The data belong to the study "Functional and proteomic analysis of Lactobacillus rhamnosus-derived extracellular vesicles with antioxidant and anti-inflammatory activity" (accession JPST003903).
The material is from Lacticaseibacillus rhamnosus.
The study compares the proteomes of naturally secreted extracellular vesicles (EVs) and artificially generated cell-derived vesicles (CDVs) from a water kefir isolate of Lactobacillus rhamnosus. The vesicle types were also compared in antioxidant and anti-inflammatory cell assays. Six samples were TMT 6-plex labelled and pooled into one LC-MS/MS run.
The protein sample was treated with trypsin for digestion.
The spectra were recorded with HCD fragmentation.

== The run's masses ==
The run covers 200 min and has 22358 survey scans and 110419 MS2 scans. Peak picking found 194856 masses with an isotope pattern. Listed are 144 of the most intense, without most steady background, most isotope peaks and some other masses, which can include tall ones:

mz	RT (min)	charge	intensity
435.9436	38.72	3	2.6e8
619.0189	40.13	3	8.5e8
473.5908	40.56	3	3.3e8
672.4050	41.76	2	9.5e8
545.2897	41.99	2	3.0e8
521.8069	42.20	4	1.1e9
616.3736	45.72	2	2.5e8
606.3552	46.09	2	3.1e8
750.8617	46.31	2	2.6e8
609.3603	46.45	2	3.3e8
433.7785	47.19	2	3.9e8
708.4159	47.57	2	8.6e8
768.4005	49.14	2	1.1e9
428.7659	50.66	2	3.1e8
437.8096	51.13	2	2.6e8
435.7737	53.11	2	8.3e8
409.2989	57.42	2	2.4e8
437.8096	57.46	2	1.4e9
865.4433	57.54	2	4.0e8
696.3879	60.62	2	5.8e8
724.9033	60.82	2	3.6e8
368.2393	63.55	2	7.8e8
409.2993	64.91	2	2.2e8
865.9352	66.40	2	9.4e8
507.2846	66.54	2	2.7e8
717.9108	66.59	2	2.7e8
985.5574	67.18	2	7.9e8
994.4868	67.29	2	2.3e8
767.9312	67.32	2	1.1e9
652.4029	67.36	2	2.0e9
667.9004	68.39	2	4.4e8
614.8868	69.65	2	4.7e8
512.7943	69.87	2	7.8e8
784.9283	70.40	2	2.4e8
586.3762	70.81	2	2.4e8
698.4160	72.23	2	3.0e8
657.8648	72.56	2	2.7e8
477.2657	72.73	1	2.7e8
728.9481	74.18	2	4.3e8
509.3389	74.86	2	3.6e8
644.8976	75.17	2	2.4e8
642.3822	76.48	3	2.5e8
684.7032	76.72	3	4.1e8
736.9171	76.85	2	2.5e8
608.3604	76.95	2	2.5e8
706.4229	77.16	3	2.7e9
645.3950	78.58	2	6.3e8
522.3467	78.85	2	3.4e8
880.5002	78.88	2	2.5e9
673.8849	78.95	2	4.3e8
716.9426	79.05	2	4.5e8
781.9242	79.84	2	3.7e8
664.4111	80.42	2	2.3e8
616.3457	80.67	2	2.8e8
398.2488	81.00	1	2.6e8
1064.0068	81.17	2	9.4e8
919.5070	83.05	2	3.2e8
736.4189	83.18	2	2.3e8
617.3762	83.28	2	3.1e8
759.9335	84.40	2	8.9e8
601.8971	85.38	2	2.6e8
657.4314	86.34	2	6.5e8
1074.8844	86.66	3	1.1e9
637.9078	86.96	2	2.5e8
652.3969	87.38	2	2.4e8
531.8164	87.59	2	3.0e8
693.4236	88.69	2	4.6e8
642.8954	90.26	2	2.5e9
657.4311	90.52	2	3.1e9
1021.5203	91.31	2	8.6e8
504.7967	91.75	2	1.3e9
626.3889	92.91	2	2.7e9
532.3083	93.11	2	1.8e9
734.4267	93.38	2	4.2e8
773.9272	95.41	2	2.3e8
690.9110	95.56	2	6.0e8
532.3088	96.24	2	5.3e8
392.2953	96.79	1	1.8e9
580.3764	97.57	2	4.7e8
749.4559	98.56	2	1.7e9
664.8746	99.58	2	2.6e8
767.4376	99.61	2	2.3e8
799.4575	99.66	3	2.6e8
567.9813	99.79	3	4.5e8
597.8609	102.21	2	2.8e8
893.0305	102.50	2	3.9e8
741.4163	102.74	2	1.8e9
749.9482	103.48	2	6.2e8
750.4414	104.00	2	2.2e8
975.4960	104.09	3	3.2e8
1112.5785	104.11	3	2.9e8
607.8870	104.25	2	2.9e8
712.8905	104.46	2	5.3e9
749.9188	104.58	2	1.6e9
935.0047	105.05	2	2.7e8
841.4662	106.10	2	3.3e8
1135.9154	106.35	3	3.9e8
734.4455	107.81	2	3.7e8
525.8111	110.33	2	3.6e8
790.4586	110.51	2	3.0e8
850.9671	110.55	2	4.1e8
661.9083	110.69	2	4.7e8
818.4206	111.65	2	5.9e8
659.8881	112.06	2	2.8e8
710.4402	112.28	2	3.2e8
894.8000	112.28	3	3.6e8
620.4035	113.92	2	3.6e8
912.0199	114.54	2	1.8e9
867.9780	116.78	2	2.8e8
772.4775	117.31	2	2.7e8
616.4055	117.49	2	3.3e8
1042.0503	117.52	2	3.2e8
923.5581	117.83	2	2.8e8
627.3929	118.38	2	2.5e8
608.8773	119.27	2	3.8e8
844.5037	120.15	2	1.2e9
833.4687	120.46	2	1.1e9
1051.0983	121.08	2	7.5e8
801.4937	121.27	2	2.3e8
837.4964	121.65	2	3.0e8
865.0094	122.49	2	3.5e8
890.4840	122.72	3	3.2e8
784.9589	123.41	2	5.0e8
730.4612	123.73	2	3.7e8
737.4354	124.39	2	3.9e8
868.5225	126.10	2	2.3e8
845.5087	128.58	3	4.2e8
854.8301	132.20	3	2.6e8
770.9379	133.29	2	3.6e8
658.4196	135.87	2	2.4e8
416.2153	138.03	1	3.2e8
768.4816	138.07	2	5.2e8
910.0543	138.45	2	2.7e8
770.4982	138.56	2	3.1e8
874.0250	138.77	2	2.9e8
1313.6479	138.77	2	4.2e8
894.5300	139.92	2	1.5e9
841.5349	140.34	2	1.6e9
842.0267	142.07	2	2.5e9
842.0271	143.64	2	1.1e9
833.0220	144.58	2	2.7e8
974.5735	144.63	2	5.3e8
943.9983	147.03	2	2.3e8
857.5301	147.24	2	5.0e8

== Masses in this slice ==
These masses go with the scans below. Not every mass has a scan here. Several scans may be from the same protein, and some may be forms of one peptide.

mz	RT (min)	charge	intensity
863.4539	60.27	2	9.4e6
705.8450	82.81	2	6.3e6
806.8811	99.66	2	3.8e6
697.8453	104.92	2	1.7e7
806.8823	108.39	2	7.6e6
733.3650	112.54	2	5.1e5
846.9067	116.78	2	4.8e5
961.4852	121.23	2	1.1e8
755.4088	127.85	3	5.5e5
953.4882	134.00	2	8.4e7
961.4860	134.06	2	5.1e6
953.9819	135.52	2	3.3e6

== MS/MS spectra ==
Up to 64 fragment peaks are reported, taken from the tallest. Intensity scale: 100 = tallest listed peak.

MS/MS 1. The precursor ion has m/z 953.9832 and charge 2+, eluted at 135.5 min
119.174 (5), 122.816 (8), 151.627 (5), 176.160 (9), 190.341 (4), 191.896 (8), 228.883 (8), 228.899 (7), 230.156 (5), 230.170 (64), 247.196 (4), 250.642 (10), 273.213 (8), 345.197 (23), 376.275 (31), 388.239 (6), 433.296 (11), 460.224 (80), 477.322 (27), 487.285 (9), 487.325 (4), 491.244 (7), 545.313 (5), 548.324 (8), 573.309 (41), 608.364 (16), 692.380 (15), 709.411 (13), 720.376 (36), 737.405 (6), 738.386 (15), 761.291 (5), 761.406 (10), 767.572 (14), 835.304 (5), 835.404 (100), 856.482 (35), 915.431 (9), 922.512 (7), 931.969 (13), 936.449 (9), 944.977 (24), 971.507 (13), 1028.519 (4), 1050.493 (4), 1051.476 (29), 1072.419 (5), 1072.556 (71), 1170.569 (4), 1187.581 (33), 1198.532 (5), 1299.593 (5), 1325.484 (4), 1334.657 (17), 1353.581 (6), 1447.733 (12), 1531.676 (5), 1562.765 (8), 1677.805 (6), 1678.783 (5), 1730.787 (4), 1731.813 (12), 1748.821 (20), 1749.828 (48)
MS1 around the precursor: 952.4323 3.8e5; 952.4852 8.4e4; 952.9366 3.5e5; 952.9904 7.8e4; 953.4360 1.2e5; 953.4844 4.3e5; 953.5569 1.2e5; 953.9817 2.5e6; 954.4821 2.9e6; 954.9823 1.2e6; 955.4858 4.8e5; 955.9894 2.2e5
Peptide call: [TMT6plex]-DDLFN[Deamidated]TDFTMTK[TMT6plex] (firm)
Source protein: Aminopeptidase (CYJ91_13175, A0AAP8IZ23)
Fragment matches: [(376.275, "y1"), (477.322, "y2"), (608.364, "y3"), (709.411, "y4"), (856.482, "y5"), (971.507, "y6"), (1072.556, "y7"), (1187.581, "y8"), (1334.657, "y9"), (1447.733, "y10"), (1562.765, "y11"), (345.197, "b1"), (460.224, "b2"), (573.309, "b3"), (720.376, "b4"), (835.404, "b5"), (936.449, "b6"), (1051.476, "b7"), (1299.593, "b9"), (1531.676, "b11"), (692.380, "y4-NH3"), (545.313, "a3"), (944.977, "p-H2O 2+"), (230.170, "whole tag")]

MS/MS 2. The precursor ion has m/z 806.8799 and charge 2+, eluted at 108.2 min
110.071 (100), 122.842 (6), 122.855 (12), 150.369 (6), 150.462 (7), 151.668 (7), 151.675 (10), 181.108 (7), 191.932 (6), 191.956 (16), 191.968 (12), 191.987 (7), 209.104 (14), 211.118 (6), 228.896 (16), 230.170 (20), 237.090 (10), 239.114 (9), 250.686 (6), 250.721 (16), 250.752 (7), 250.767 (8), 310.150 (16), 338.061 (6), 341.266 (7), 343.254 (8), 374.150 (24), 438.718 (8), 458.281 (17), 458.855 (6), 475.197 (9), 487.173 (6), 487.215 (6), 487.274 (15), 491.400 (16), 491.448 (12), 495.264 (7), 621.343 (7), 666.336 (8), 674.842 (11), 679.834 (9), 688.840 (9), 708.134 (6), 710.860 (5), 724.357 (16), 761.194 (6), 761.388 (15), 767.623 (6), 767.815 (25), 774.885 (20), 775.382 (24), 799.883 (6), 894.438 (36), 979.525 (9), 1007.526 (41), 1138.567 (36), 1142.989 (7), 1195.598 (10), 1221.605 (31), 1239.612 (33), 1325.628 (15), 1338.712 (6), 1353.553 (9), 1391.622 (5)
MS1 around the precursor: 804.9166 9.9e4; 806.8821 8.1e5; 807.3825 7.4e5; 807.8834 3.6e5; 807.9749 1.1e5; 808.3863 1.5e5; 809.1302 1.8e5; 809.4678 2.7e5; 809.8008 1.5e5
Peptide call: [TMT6plex]-LDYGESLMTHAM[Oxidation] (firm)
Source protein: Aminopeptidase (CYJ91_13175, A0AAP8IZ23)
Fragment matches: [(237.090, "y2"), (374.150, "y3"), (475.197, "y4"), (343.254, "b1"), (458.281, "b2"), (621.343, "b3"), (894.438, "b6"), (1007.526, "b7"), (1138.567, "b8"), (1239.612, "b9"), (688.840, "b10 2+"), (724.357, "b11 2+"), (310.150, "y3-CH4SO"), (1221.605, "b9-H2O"), (679.834, "b10-H2O 2+"), (979.525, "a7"), (774.885, "p-CH4SO 2+"), (181.108, "HA-CO internal"), (209.104, "HA internal"), (211.118, "TH-CO internal"), (239.114, "TH internal"), (110.071, "imm H"), (230.170, "whole tag"), (775.382, "p-CH4SO 2+ 13C")]

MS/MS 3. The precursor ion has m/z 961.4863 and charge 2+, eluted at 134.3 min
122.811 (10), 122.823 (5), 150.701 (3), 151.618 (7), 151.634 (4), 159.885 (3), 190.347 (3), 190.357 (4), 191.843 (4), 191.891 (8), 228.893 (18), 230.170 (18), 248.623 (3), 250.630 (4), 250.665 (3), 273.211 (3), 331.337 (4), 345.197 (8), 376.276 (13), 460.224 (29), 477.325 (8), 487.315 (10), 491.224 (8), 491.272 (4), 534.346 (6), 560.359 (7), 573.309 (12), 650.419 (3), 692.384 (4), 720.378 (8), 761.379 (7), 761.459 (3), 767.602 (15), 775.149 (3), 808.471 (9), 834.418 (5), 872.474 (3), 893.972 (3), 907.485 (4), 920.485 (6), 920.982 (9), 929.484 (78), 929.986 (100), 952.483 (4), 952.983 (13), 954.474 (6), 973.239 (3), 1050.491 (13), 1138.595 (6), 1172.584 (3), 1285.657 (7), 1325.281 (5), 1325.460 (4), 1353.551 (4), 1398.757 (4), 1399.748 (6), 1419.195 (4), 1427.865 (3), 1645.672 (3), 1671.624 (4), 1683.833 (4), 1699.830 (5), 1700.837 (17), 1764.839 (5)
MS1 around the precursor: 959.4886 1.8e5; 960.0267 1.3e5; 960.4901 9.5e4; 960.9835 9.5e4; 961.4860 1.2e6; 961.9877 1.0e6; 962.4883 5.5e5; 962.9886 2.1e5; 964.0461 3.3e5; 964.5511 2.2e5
Against scan 1, the neutral mass is about 15.01 Da heavier. The peaks in common include that scan's b1, b2, b3, b4, y1 and y2.
Peptide call: [TMT6plex]-DDLFNTDFTM[Oxidation]TK[TMT6plex] (firm)
Source protein: Aminopeptidase (CYJ91_13175, A0AAP8IZ23)
Fragment matches: [(376.276, "y1"), (477.325, "y2"), (872.474, "y5"), (345.197, "b1"), (460.224, "b2"), (573.309, "b3"), (720.378, "b4"), (834.418, "b5"), (1050.491, "b7"), (560.359, "y3-CH4SO"), (808.471, "y5-CH4SO"), (1138.595, "y8-CH4SO"), (1285.657, "y9-CH4SO"), (692.384, "a4"), (929.484, "p-CH4SO 2+"), (952.483, "p-H2O 2+"), (230.170, "whole tag"), (929.986, "p-CH4SO 2+ 13C")]

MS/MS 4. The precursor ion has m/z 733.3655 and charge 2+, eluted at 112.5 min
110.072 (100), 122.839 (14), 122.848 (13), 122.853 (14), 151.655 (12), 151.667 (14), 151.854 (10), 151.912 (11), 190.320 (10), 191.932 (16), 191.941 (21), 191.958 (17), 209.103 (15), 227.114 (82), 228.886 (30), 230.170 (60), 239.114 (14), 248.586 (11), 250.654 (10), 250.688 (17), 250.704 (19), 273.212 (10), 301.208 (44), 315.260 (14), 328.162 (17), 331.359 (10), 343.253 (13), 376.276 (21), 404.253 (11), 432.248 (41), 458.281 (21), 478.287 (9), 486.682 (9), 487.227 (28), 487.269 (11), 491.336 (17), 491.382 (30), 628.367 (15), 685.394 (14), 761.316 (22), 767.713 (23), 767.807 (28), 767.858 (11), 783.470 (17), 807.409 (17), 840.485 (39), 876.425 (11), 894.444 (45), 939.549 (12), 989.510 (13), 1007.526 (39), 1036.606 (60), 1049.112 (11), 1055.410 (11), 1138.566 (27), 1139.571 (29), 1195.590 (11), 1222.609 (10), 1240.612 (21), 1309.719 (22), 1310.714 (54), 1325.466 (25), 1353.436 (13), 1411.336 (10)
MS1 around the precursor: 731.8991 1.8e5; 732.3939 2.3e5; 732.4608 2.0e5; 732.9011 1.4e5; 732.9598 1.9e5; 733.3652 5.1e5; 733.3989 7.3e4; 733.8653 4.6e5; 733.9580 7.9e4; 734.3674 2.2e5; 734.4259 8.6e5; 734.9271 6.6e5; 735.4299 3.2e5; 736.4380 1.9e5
Compared with scan 2, the neutral mass is about 147.03 Da lighter. Recurring here: scan 2's b1, b2, b6, b7 and b8. Shifted by that mass: scan 2's y3 to 227.114 (y2 here), y4 to 328.162 (y3 here).
Peptide call: [TMT6plex]-LDYGESLMTHA (firm)
Source protein: Aminopeptidase (CYJ91_13175, A0AAP8IZ23)
Fragment matches: [(227.114, "y2"), (328.162, "y3"), (343.253, "b1"), (458.281, "b2"), (807.409, "b5"), (894.444, "b6"), (1007.526, "b7"), (1138.566, "b8"), (209.103, "y2-H2O"), (876.425, "b6-H2O"), (989.510, "b7-H2O"), (315.260, "a1"), (110.072, "imm H"), (230.170, "whole tag"), (1139.571, "b8 13C")]

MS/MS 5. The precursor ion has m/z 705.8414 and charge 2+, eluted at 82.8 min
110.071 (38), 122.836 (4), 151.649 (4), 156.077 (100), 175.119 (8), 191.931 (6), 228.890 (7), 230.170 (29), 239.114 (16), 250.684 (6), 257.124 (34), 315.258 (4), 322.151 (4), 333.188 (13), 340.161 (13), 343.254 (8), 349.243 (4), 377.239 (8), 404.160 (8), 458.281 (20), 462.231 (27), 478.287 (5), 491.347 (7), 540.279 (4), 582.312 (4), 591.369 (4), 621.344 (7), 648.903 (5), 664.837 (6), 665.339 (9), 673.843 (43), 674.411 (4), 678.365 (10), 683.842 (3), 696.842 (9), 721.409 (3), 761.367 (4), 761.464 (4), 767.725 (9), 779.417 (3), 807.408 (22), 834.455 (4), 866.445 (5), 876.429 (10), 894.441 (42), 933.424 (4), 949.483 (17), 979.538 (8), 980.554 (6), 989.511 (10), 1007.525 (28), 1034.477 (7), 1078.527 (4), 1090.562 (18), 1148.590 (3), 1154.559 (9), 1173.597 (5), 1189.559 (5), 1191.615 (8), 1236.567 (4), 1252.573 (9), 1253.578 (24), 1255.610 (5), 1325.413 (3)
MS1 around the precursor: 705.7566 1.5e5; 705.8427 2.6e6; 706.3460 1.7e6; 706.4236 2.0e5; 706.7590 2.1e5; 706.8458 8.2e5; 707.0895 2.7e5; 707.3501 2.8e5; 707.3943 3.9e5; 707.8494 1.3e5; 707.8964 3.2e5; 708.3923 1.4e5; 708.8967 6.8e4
Relative to scan 2, the neutral mass is about 202.08 Da lighter. Shared peaks include scan 2's b1, b2, b3, b6 and b7.
Peptide call: [TMT6plex]-LDYGESLM[Oxidation]TH (firm)
Source protein: Aminopeptidase (CYJ91_13175, A0AAP8IZ23)
Fragment matches: [(156.077, "y1"), (257.124, "y2"), (404.160, "y3"), (343.254, "b1"), (458.281, "b2"), (621.344, "b3"), (678.365, "b4"), (807.408, "b5"), (894.441, "b6"), (1007.525, "b7"), (1154.559, "b8"), (1255.610, "b9"), (239.114, "y2-H2O"), (340.161, "y3-CH4SO"), (540.279, "y5-CH4SO"), (876.429, "b6-H2O"), (989.511, "b7-H2O"), (1090.562, "b8-CH4SO"), (1191.615, "b9-CH4SO"), (315.258, "a1"), (779.417, "a5"), (866.445, "a6"), (673.843, "p-CH4SO 2+"), (696.842, "p-H2O 2+"), (110.071, "imm H"), (230.170, "whole tag")]

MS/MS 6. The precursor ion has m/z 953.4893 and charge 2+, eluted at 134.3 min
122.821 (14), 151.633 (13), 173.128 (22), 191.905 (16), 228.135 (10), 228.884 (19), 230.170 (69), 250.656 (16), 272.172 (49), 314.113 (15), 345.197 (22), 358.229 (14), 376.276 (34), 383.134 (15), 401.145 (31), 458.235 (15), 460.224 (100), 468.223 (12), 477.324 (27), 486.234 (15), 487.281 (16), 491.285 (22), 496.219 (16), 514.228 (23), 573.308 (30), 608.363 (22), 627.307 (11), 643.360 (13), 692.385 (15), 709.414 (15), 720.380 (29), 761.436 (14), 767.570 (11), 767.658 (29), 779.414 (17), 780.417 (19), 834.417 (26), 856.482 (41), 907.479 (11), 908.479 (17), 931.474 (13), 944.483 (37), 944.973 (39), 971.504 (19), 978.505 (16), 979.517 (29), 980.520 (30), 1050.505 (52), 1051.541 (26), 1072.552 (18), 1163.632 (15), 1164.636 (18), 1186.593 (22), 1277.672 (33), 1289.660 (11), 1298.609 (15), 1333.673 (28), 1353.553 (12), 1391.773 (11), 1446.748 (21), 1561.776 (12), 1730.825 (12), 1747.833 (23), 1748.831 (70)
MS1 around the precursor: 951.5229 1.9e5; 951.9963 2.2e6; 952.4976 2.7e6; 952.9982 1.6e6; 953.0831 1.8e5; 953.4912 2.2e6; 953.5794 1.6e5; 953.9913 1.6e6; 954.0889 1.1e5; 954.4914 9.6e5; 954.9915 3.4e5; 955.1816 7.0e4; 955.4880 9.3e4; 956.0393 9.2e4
Against scan 1, this peptide measures about 0.99 Da lighter. The peaks in common include scan 1's b4, y1, y2, y3, y4, y5, y6 and y7. Moved by the same mass: that scan's b5 to 834.417, b7 to 1050.505, b9 to 1298.609, y8 to 1186.593, y9 to 1333.673.
Peptide call: [TMT6plex]-DDLFNTDFTMTK[TMT6plex] (firm)
Source protein: Aminopeptidase (CYJ91_13175, A0AAP8IZ23)
Fragment matches: [(376.276, "y1"), (477.324, "y2"), (608.363, "y3"), (709.414, "y4"), (856.482, "y5"), (971.504, "y6"), (1072.552, "y7"), (1186.593, "y8"), (1333.673, "y9"), (1446.748, "y10"), (1561.776, "y11"), (345.197, "b1"), (460.224, "b2"), (573.308, "b3"), (720.380, "b4"), (834.417, "b5"), (1050.505, "b7"), (1298.609, "b9"), (692.385, "y4-NH3"), (944.483, "p-H2O 2+"), (944.973, "p-NH3 2+"), (230.170, "whole tag")]

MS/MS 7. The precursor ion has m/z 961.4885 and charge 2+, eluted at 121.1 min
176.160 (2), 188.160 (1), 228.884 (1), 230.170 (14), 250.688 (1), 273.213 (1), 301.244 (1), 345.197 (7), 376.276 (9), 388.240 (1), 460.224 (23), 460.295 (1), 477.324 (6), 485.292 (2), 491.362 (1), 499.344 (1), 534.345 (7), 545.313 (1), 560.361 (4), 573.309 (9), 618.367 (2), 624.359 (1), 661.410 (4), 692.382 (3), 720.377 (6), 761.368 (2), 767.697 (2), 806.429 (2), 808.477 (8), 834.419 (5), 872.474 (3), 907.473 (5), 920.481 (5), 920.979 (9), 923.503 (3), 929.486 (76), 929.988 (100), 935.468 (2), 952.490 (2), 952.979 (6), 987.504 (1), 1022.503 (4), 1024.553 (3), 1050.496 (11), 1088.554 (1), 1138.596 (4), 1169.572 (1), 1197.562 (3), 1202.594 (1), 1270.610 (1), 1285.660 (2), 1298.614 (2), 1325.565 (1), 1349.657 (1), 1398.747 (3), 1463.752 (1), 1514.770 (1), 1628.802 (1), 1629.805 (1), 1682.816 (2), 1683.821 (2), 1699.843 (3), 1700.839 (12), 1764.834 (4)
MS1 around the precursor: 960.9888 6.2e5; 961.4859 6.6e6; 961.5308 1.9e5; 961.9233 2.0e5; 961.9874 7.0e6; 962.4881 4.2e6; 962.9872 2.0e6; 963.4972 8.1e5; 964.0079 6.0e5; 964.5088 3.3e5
The same precursor as scan 3, but 13 min earlier. Recurring here: that scan's b2, b3, b4, b5, b7, y1, y2 and y5.
Peptide call: [TMT6plex]-DDLFNTDFTM[Oxidation]TK[TMT6plex] (firm)
Source protein: Aminopeptidase (CYJ91_13175, A0AAP8IZ23)
Fragment matches: [(376.276, "y1"), (477.324, "y2"), (624.359, "y3"), (872.474, "y5"), (987.504, "y6"), (1088.554, "y7"), (1202.594, "y8"), (1349.657, "y9"), (345.197, "b1"), (460.224, "b2"), (573.309, "b3"), (720.377, "b4"), (834.419, "b5"), (935.468, "b6"), (1050.496, "b7"), (1197.562, "b8"), (1298.614, "b9"), (460.295, "y2-NH3"), (560.361, "y3-CH4SO"), (661.410, "y4-CH4SO"), (808.477, "y5-CH4SO"), (923.503, "y6-CH4SO"), (1024.553, "y7-CH4SO"), (1138.596, "y8-CH4SO"), (1285.660, "y9-CH4SO"), (1398.747, "y10-CH4SO"), (545.313, "a3"), (692.382, "a4"), (806.429, "a5"), (907.473, "a6"), (1022.503, "a7"), (1169.572, "a8"), (1270.610, "a9"), (929.486, "p-CH4SO 2+"), (952.979, "p-NH3 2+"), (230.170, "whole tag"), (929.988, "p-CH4SO 2+ 13C")]

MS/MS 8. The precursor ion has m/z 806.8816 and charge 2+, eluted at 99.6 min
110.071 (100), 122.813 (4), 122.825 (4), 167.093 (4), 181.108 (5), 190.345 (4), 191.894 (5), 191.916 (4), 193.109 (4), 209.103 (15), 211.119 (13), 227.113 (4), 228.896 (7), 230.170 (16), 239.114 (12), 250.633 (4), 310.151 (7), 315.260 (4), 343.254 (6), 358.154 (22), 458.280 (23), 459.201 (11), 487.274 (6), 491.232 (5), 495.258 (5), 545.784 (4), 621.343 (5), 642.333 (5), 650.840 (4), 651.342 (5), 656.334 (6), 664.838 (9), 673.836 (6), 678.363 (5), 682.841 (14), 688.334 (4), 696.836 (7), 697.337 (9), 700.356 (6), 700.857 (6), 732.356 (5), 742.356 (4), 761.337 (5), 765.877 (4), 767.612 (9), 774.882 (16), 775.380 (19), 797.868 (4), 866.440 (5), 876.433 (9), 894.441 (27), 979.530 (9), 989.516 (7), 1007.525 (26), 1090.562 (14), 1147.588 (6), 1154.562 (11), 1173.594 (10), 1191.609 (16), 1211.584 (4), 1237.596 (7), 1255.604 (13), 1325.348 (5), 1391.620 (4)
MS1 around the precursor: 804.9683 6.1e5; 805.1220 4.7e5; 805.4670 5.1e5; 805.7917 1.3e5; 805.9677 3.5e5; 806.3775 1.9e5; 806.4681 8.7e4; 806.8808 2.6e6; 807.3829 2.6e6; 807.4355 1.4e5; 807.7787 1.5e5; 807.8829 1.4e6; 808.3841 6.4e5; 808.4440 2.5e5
Same precursor as scan 2, but 9 min earlier. A modification may sit on another residue here, which would move the fragments between the two sites. Recurring here: scan 2's b1, b2, b3, b6 and b7.
Peptide call: [TMT6plex]-LDYGESLM[Oxidation]THAM (firm)
Source protein: Aminopeptidase (CYJ91_13175, A0AAP8IZ23)
Fragment matches: [(358.154, "y3"), (459.201, "y4"), (343.254, "b1"), (458.280, "b2"), (621.343, "b3"), (678.363, "b4"), (894.441, "b6"), (1007.525, "b7"), (1154.562, "b8"), (1255.604, "b9"), (696.836, "b10 2+"), (732.356, "b11 2+"), (742.356, "y7-CH4SO"), (876.433, "b6-H2O"), (989.516, "b7-H2O"), (1090.562, "b8-CH4SO"), (1191.609, "b9-CH4SO"), (1237.596, "b9-H2O"), (315.260, "a1"), (866.440, "a6"), (979.530, "a7"), (774.882, "p-CH4SO 2+"), (797.868, "p-H2O 2+"), (181.108, "HA-CO internal"), (209.103, "HA internal"), (211.119, "TH-CO internal"), (239.114, "TH internal"), (310.151, "THA internal"), (110.071, "imm H"), (230.170, "whole tag"), (697.337, "b10 2+ 13C"), (775.380, "p-CH4SO 2+ 13C")]

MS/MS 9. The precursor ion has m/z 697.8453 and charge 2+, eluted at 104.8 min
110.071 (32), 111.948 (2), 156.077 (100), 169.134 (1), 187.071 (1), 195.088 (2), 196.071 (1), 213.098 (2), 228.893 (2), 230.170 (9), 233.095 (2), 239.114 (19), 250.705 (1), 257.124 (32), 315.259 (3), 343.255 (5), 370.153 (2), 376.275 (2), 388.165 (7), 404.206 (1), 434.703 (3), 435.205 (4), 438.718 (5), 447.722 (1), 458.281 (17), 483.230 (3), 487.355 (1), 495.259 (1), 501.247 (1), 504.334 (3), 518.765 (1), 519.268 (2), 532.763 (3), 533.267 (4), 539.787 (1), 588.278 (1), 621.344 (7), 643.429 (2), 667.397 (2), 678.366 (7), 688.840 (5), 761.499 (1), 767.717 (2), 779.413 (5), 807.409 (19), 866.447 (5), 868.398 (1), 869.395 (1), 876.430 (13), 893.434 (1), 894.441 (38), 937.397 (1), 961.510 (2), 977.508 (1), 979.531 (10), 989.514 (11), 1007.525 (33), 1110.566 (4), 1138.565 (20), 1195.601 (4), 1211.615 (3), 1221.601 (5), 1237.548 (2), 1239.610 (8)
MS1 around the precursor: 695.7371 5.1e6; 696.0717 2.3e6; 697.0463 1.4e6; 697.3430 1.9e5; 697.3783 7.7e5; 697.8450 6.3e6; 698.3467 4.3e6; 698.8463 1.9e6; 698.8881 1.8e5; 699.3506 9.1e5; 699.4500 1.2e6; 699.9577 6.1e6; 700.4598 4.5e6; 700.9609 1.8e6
Relative to scan 5, the neutral mass is about 15.99 Da lighter. The peaks in common include scan 5's b2, b3, b4, b5, b6, b7, y1 and y2. Shifted by that mass: scan 5's b8 to 1138.565, b9 to 1239.610, y3 to 388.165.
Peptide call: [TMT6plex]-LDYGESLMTH (firm)
Source protein: Aminopeptidase (CYJ91_13175, A0AAP8IZ23)
Fragment matches: [(156.077, "y1"), (257.124, "y2"), (388.165, "y3"), (501.247, "y4"), (588.278, "y5"), (343.255, "b1"), (458.281, "b2"), (621.344, "b3"), (678.366, "b4"), (807.409, "b5"), (894.441, "b6"), (1007.525, "b7"), (1138.565, "b8"), (1239.610, "b9"), (239.114, "y2-H2O"), (370.153, "y3-H2O"), (876.430, "b6-H2O"), (989.514, "b7-H2O"), (1221.601, "b9-H2O"), (315.259, "a1"), (779.413, "a5"), (866.447, "a6"), (979.531, "a7"), (1110.566, "a8"), (1211.615, "a9"), (688.840, "p-H2O 2+"), (187.071, "GE internal"), (233.095, "MT internal"), (110.071, "imm H"), (230.170, "whole tag")]

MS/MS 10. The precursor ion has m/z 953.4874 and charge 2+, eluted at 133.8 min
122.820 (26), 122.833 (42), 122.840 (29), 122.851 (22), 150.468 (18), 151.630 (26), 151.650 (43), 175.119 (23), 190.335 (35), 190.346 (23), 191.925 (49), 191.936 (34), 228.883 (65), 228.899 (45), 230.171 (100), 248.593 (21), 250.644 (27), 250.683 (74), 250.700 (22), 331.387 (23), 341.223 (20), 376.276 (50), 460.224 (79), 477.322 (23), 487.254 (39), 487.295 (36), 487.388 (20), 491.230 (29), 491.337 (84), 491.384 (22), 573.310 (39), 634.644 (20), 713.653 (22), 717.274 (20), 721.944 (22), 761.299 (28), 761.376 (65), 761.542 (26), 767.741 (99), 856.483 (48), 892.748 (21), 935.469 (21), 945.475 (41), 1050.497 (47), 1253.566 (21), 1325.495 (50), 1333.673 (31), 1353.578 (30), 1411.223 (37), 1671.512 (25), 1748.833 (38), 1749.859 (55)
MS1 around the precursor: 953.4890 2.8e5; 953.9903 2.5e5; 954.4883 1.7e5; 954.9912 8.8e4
Same precursor as scan 6. Recurring here: scan 6's b2, b3, b7, y1, y2, y5 and y9.
Peptide call: [TMT6plex]-DDLFNTDFTMTK[TMT6plex] (firm)
Source protein: Aminopeptidase (CYJ91_13175, A0AAP8IZ23)
Fragment matches: [(376.276, "y1"), (477.322, "y2"), (856.483, "y5"), (1333.673, "y9"), (460.224, "b2"), (573.310, "b3"), (935.469, "b6"), (1050.497, "b7"), (230.171, "whole tag")]

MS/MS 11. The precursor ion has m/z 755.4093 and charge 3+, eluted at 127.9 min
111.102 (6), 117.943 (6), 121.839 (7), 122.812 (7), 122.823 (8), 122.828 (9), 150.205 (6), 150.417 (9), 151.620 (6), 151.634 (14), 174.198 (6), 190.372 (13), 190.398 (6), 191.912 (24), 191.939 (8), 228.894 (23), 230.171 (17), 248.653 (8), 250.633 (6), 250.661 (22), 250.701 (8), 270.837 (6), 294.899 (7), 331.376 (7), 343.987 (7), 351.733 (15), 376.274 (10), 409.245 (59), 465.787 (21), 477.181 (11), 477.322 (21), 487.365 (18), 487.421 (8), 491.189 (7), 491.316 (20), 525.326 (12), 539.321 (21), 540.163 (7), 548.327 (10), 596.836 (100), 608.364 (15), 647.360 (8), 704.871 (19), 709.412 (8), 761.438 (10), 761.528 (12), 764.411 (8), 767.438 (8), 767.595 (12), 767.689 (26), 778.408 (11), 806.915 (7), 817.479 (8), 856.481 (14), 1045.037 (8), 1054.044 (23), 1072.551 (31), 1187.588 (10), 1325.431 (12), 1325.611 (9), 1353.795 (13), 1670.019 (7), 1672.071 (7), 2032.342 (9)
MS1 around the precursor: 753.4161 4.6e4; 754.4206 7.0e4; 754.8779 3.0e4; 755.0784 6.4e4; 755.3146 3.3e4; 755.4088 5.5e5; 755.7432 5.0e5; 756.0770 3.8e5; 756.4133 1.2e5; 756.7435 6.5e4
Against scan 1, this peptide measures about 357.25 Da heavier. Recurring here: scan 1's y1, y2, y3, y4, y5, y7 and y8. Moved by the same mass: that scan's b2 to 817.479 (b3 here).
Peptide call: [TMT6plex]-K[TMT6plex]DDLFN[Deamidated]TDFTMTK[TMT6plex] (firm)
Source protein: Aminopeptidase (CYJ91_13175, A0AAP8IZ23)
Fragment matches: [(376.274, "y1"), (477.322, "y2"), (608.364, "y3"), (709.412, "y4"), (856.481, "y5"), (1072.551, "y7"), (1187.588, "y8"), (351.733, "b2 2+"), (817.479, "b3"), (409.245, "b3 2+"), (465.787, "b4 2+"), (539.321, "b5 2+"), (596.836, "b6 2+"), (647.360, "b7 2+"), (704.871, "b8 2+"), (778.408, "b9 2+"), (230.171, "whole tag")]

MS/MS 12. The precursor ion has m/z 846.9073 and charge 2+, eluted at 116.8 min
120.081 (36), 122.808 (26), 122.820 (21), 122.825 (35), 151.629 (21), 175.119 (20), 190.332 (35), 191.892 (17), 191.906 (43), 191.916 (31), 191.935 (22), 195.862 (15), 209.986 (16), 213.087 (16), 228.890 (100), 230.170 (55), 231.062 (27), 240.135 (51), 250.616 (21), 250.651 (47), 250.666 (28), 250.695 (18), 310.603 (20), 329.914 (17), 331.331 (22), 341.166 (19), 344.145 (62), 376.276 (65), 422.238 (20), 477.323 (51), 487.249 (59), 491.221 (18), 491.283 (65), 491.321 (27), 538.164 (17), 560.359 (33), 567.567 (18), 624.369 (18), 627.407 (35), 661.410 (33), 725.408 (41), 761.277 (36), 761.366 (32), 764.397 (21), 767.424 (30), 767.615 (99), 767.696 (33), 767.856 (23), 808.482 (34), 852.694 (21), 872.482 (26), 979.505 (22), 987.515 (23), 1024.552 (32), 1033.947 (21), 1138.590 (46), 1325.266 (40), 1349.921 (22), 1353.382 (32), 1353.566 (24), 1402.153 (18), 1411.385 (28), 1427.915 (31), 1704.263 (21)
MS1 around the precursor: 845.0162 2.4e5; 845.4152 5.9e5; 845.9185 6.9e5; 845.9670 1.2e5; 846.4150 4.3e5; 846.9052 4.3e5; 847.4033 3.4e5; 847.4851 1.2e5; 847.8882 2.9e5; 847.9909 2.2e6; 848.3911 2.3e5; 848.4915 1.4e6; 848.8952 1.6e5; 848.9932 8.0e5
Relative to scan 3, this peptide measures about 229.16 Da lighter. The peaks in common include that scan's y1, y2 and y5. Shifted by that mass: scan 3's b2 to 231.062, b3 to 344.145, b4 to 491.221.
Peptide call: DDLFNTDFTM[Oxidation]TK[TMT6plex] (firm)
Source protein: Aminopeptidase (CYJ91_13175, A0AAP8IZ23)
Fragment matches: [(376.276, "y1"), (477.323, "y2"), (624.369, "y3"), (725.408, "y4"), (872.482, "y5"), (987.515, "y6"), (231.062, "b2"), (344.145, "b3"), (491.221, "b4"), (560.359, "y3-CH4SO"), (661.410, "y4-CH4SO"), (808.482, "y5-CH4SO"), (1024.552, "y7-CH4SO"), (120.081, "imm F"), (230.170, "whole tag")]

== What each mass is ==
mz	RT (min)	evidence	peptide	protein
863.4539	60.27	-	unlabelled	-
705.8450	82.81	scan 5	[TMT6plex]-LDYGESLM[Oxidation]TH	Aminopeptidase (A0AAP8IZ23)
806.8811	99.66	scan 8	[TMT6plex]-LDYGESLM[Oxidation]THAM	Aminopeptidase (A0AAP8IZ23)
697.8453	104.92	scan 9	[TMT6plex]-LDYGESLMTH	Aminopeptidase (A0AAP8IZ23)
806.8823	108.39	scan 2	[TMT6plex]-LDYGESLMTHAM[Oxidation]	Aminopeptidase (A0AAP8IZ23)
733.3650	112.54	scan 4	[TMT6plex]-LDYGESLMTHA	Aminopeptidase (A0AAP8IZ23)
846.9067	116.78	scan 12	DDLFNTDFTM[Oxidation]TK[TMT6plex]	Aminopeptidase (A0AAP8IZ23)
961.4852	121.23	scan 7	[TMT6plex]-DDLFNTDFTM[Oxidation]TK[TMT6plex]	Aminopeptidase (A0AAP8IZ23)
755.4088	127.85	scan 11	[TMT6plex]-K[TMT6plex]DDLFN[Deamidated]TDFTMTK[TMT6plex]	Aminopeptidase (A0AAP8IZ23)
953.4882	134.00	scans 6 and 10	[TMT6plex]-DDLFNTDFTMTK[TMT6plex]	Aminopeptidase (A0AAP8IZ23)
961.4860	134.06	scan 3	[TMT6plex]-DDLFNTDFTM[Oxidation]TK[TMT6plex]	Aminopeptidase (A0AAP8IZ23)
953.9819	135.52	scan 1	[TMT6plex]-DDLFN[Deamidated]TDFTMTK[TMT6plex]	Aminopeptidase (A0AAP8IZ23)

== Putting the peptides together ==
- Scans 1, 2, 3, 4, 5, 6, 7, 8, 9, 10, 11 and 12: 5 peptides of Aminopeptidase (CYJ91_13175, A0AAP8IZ23). These scans cover residues 339-351 and 355-366 of its 448 residues.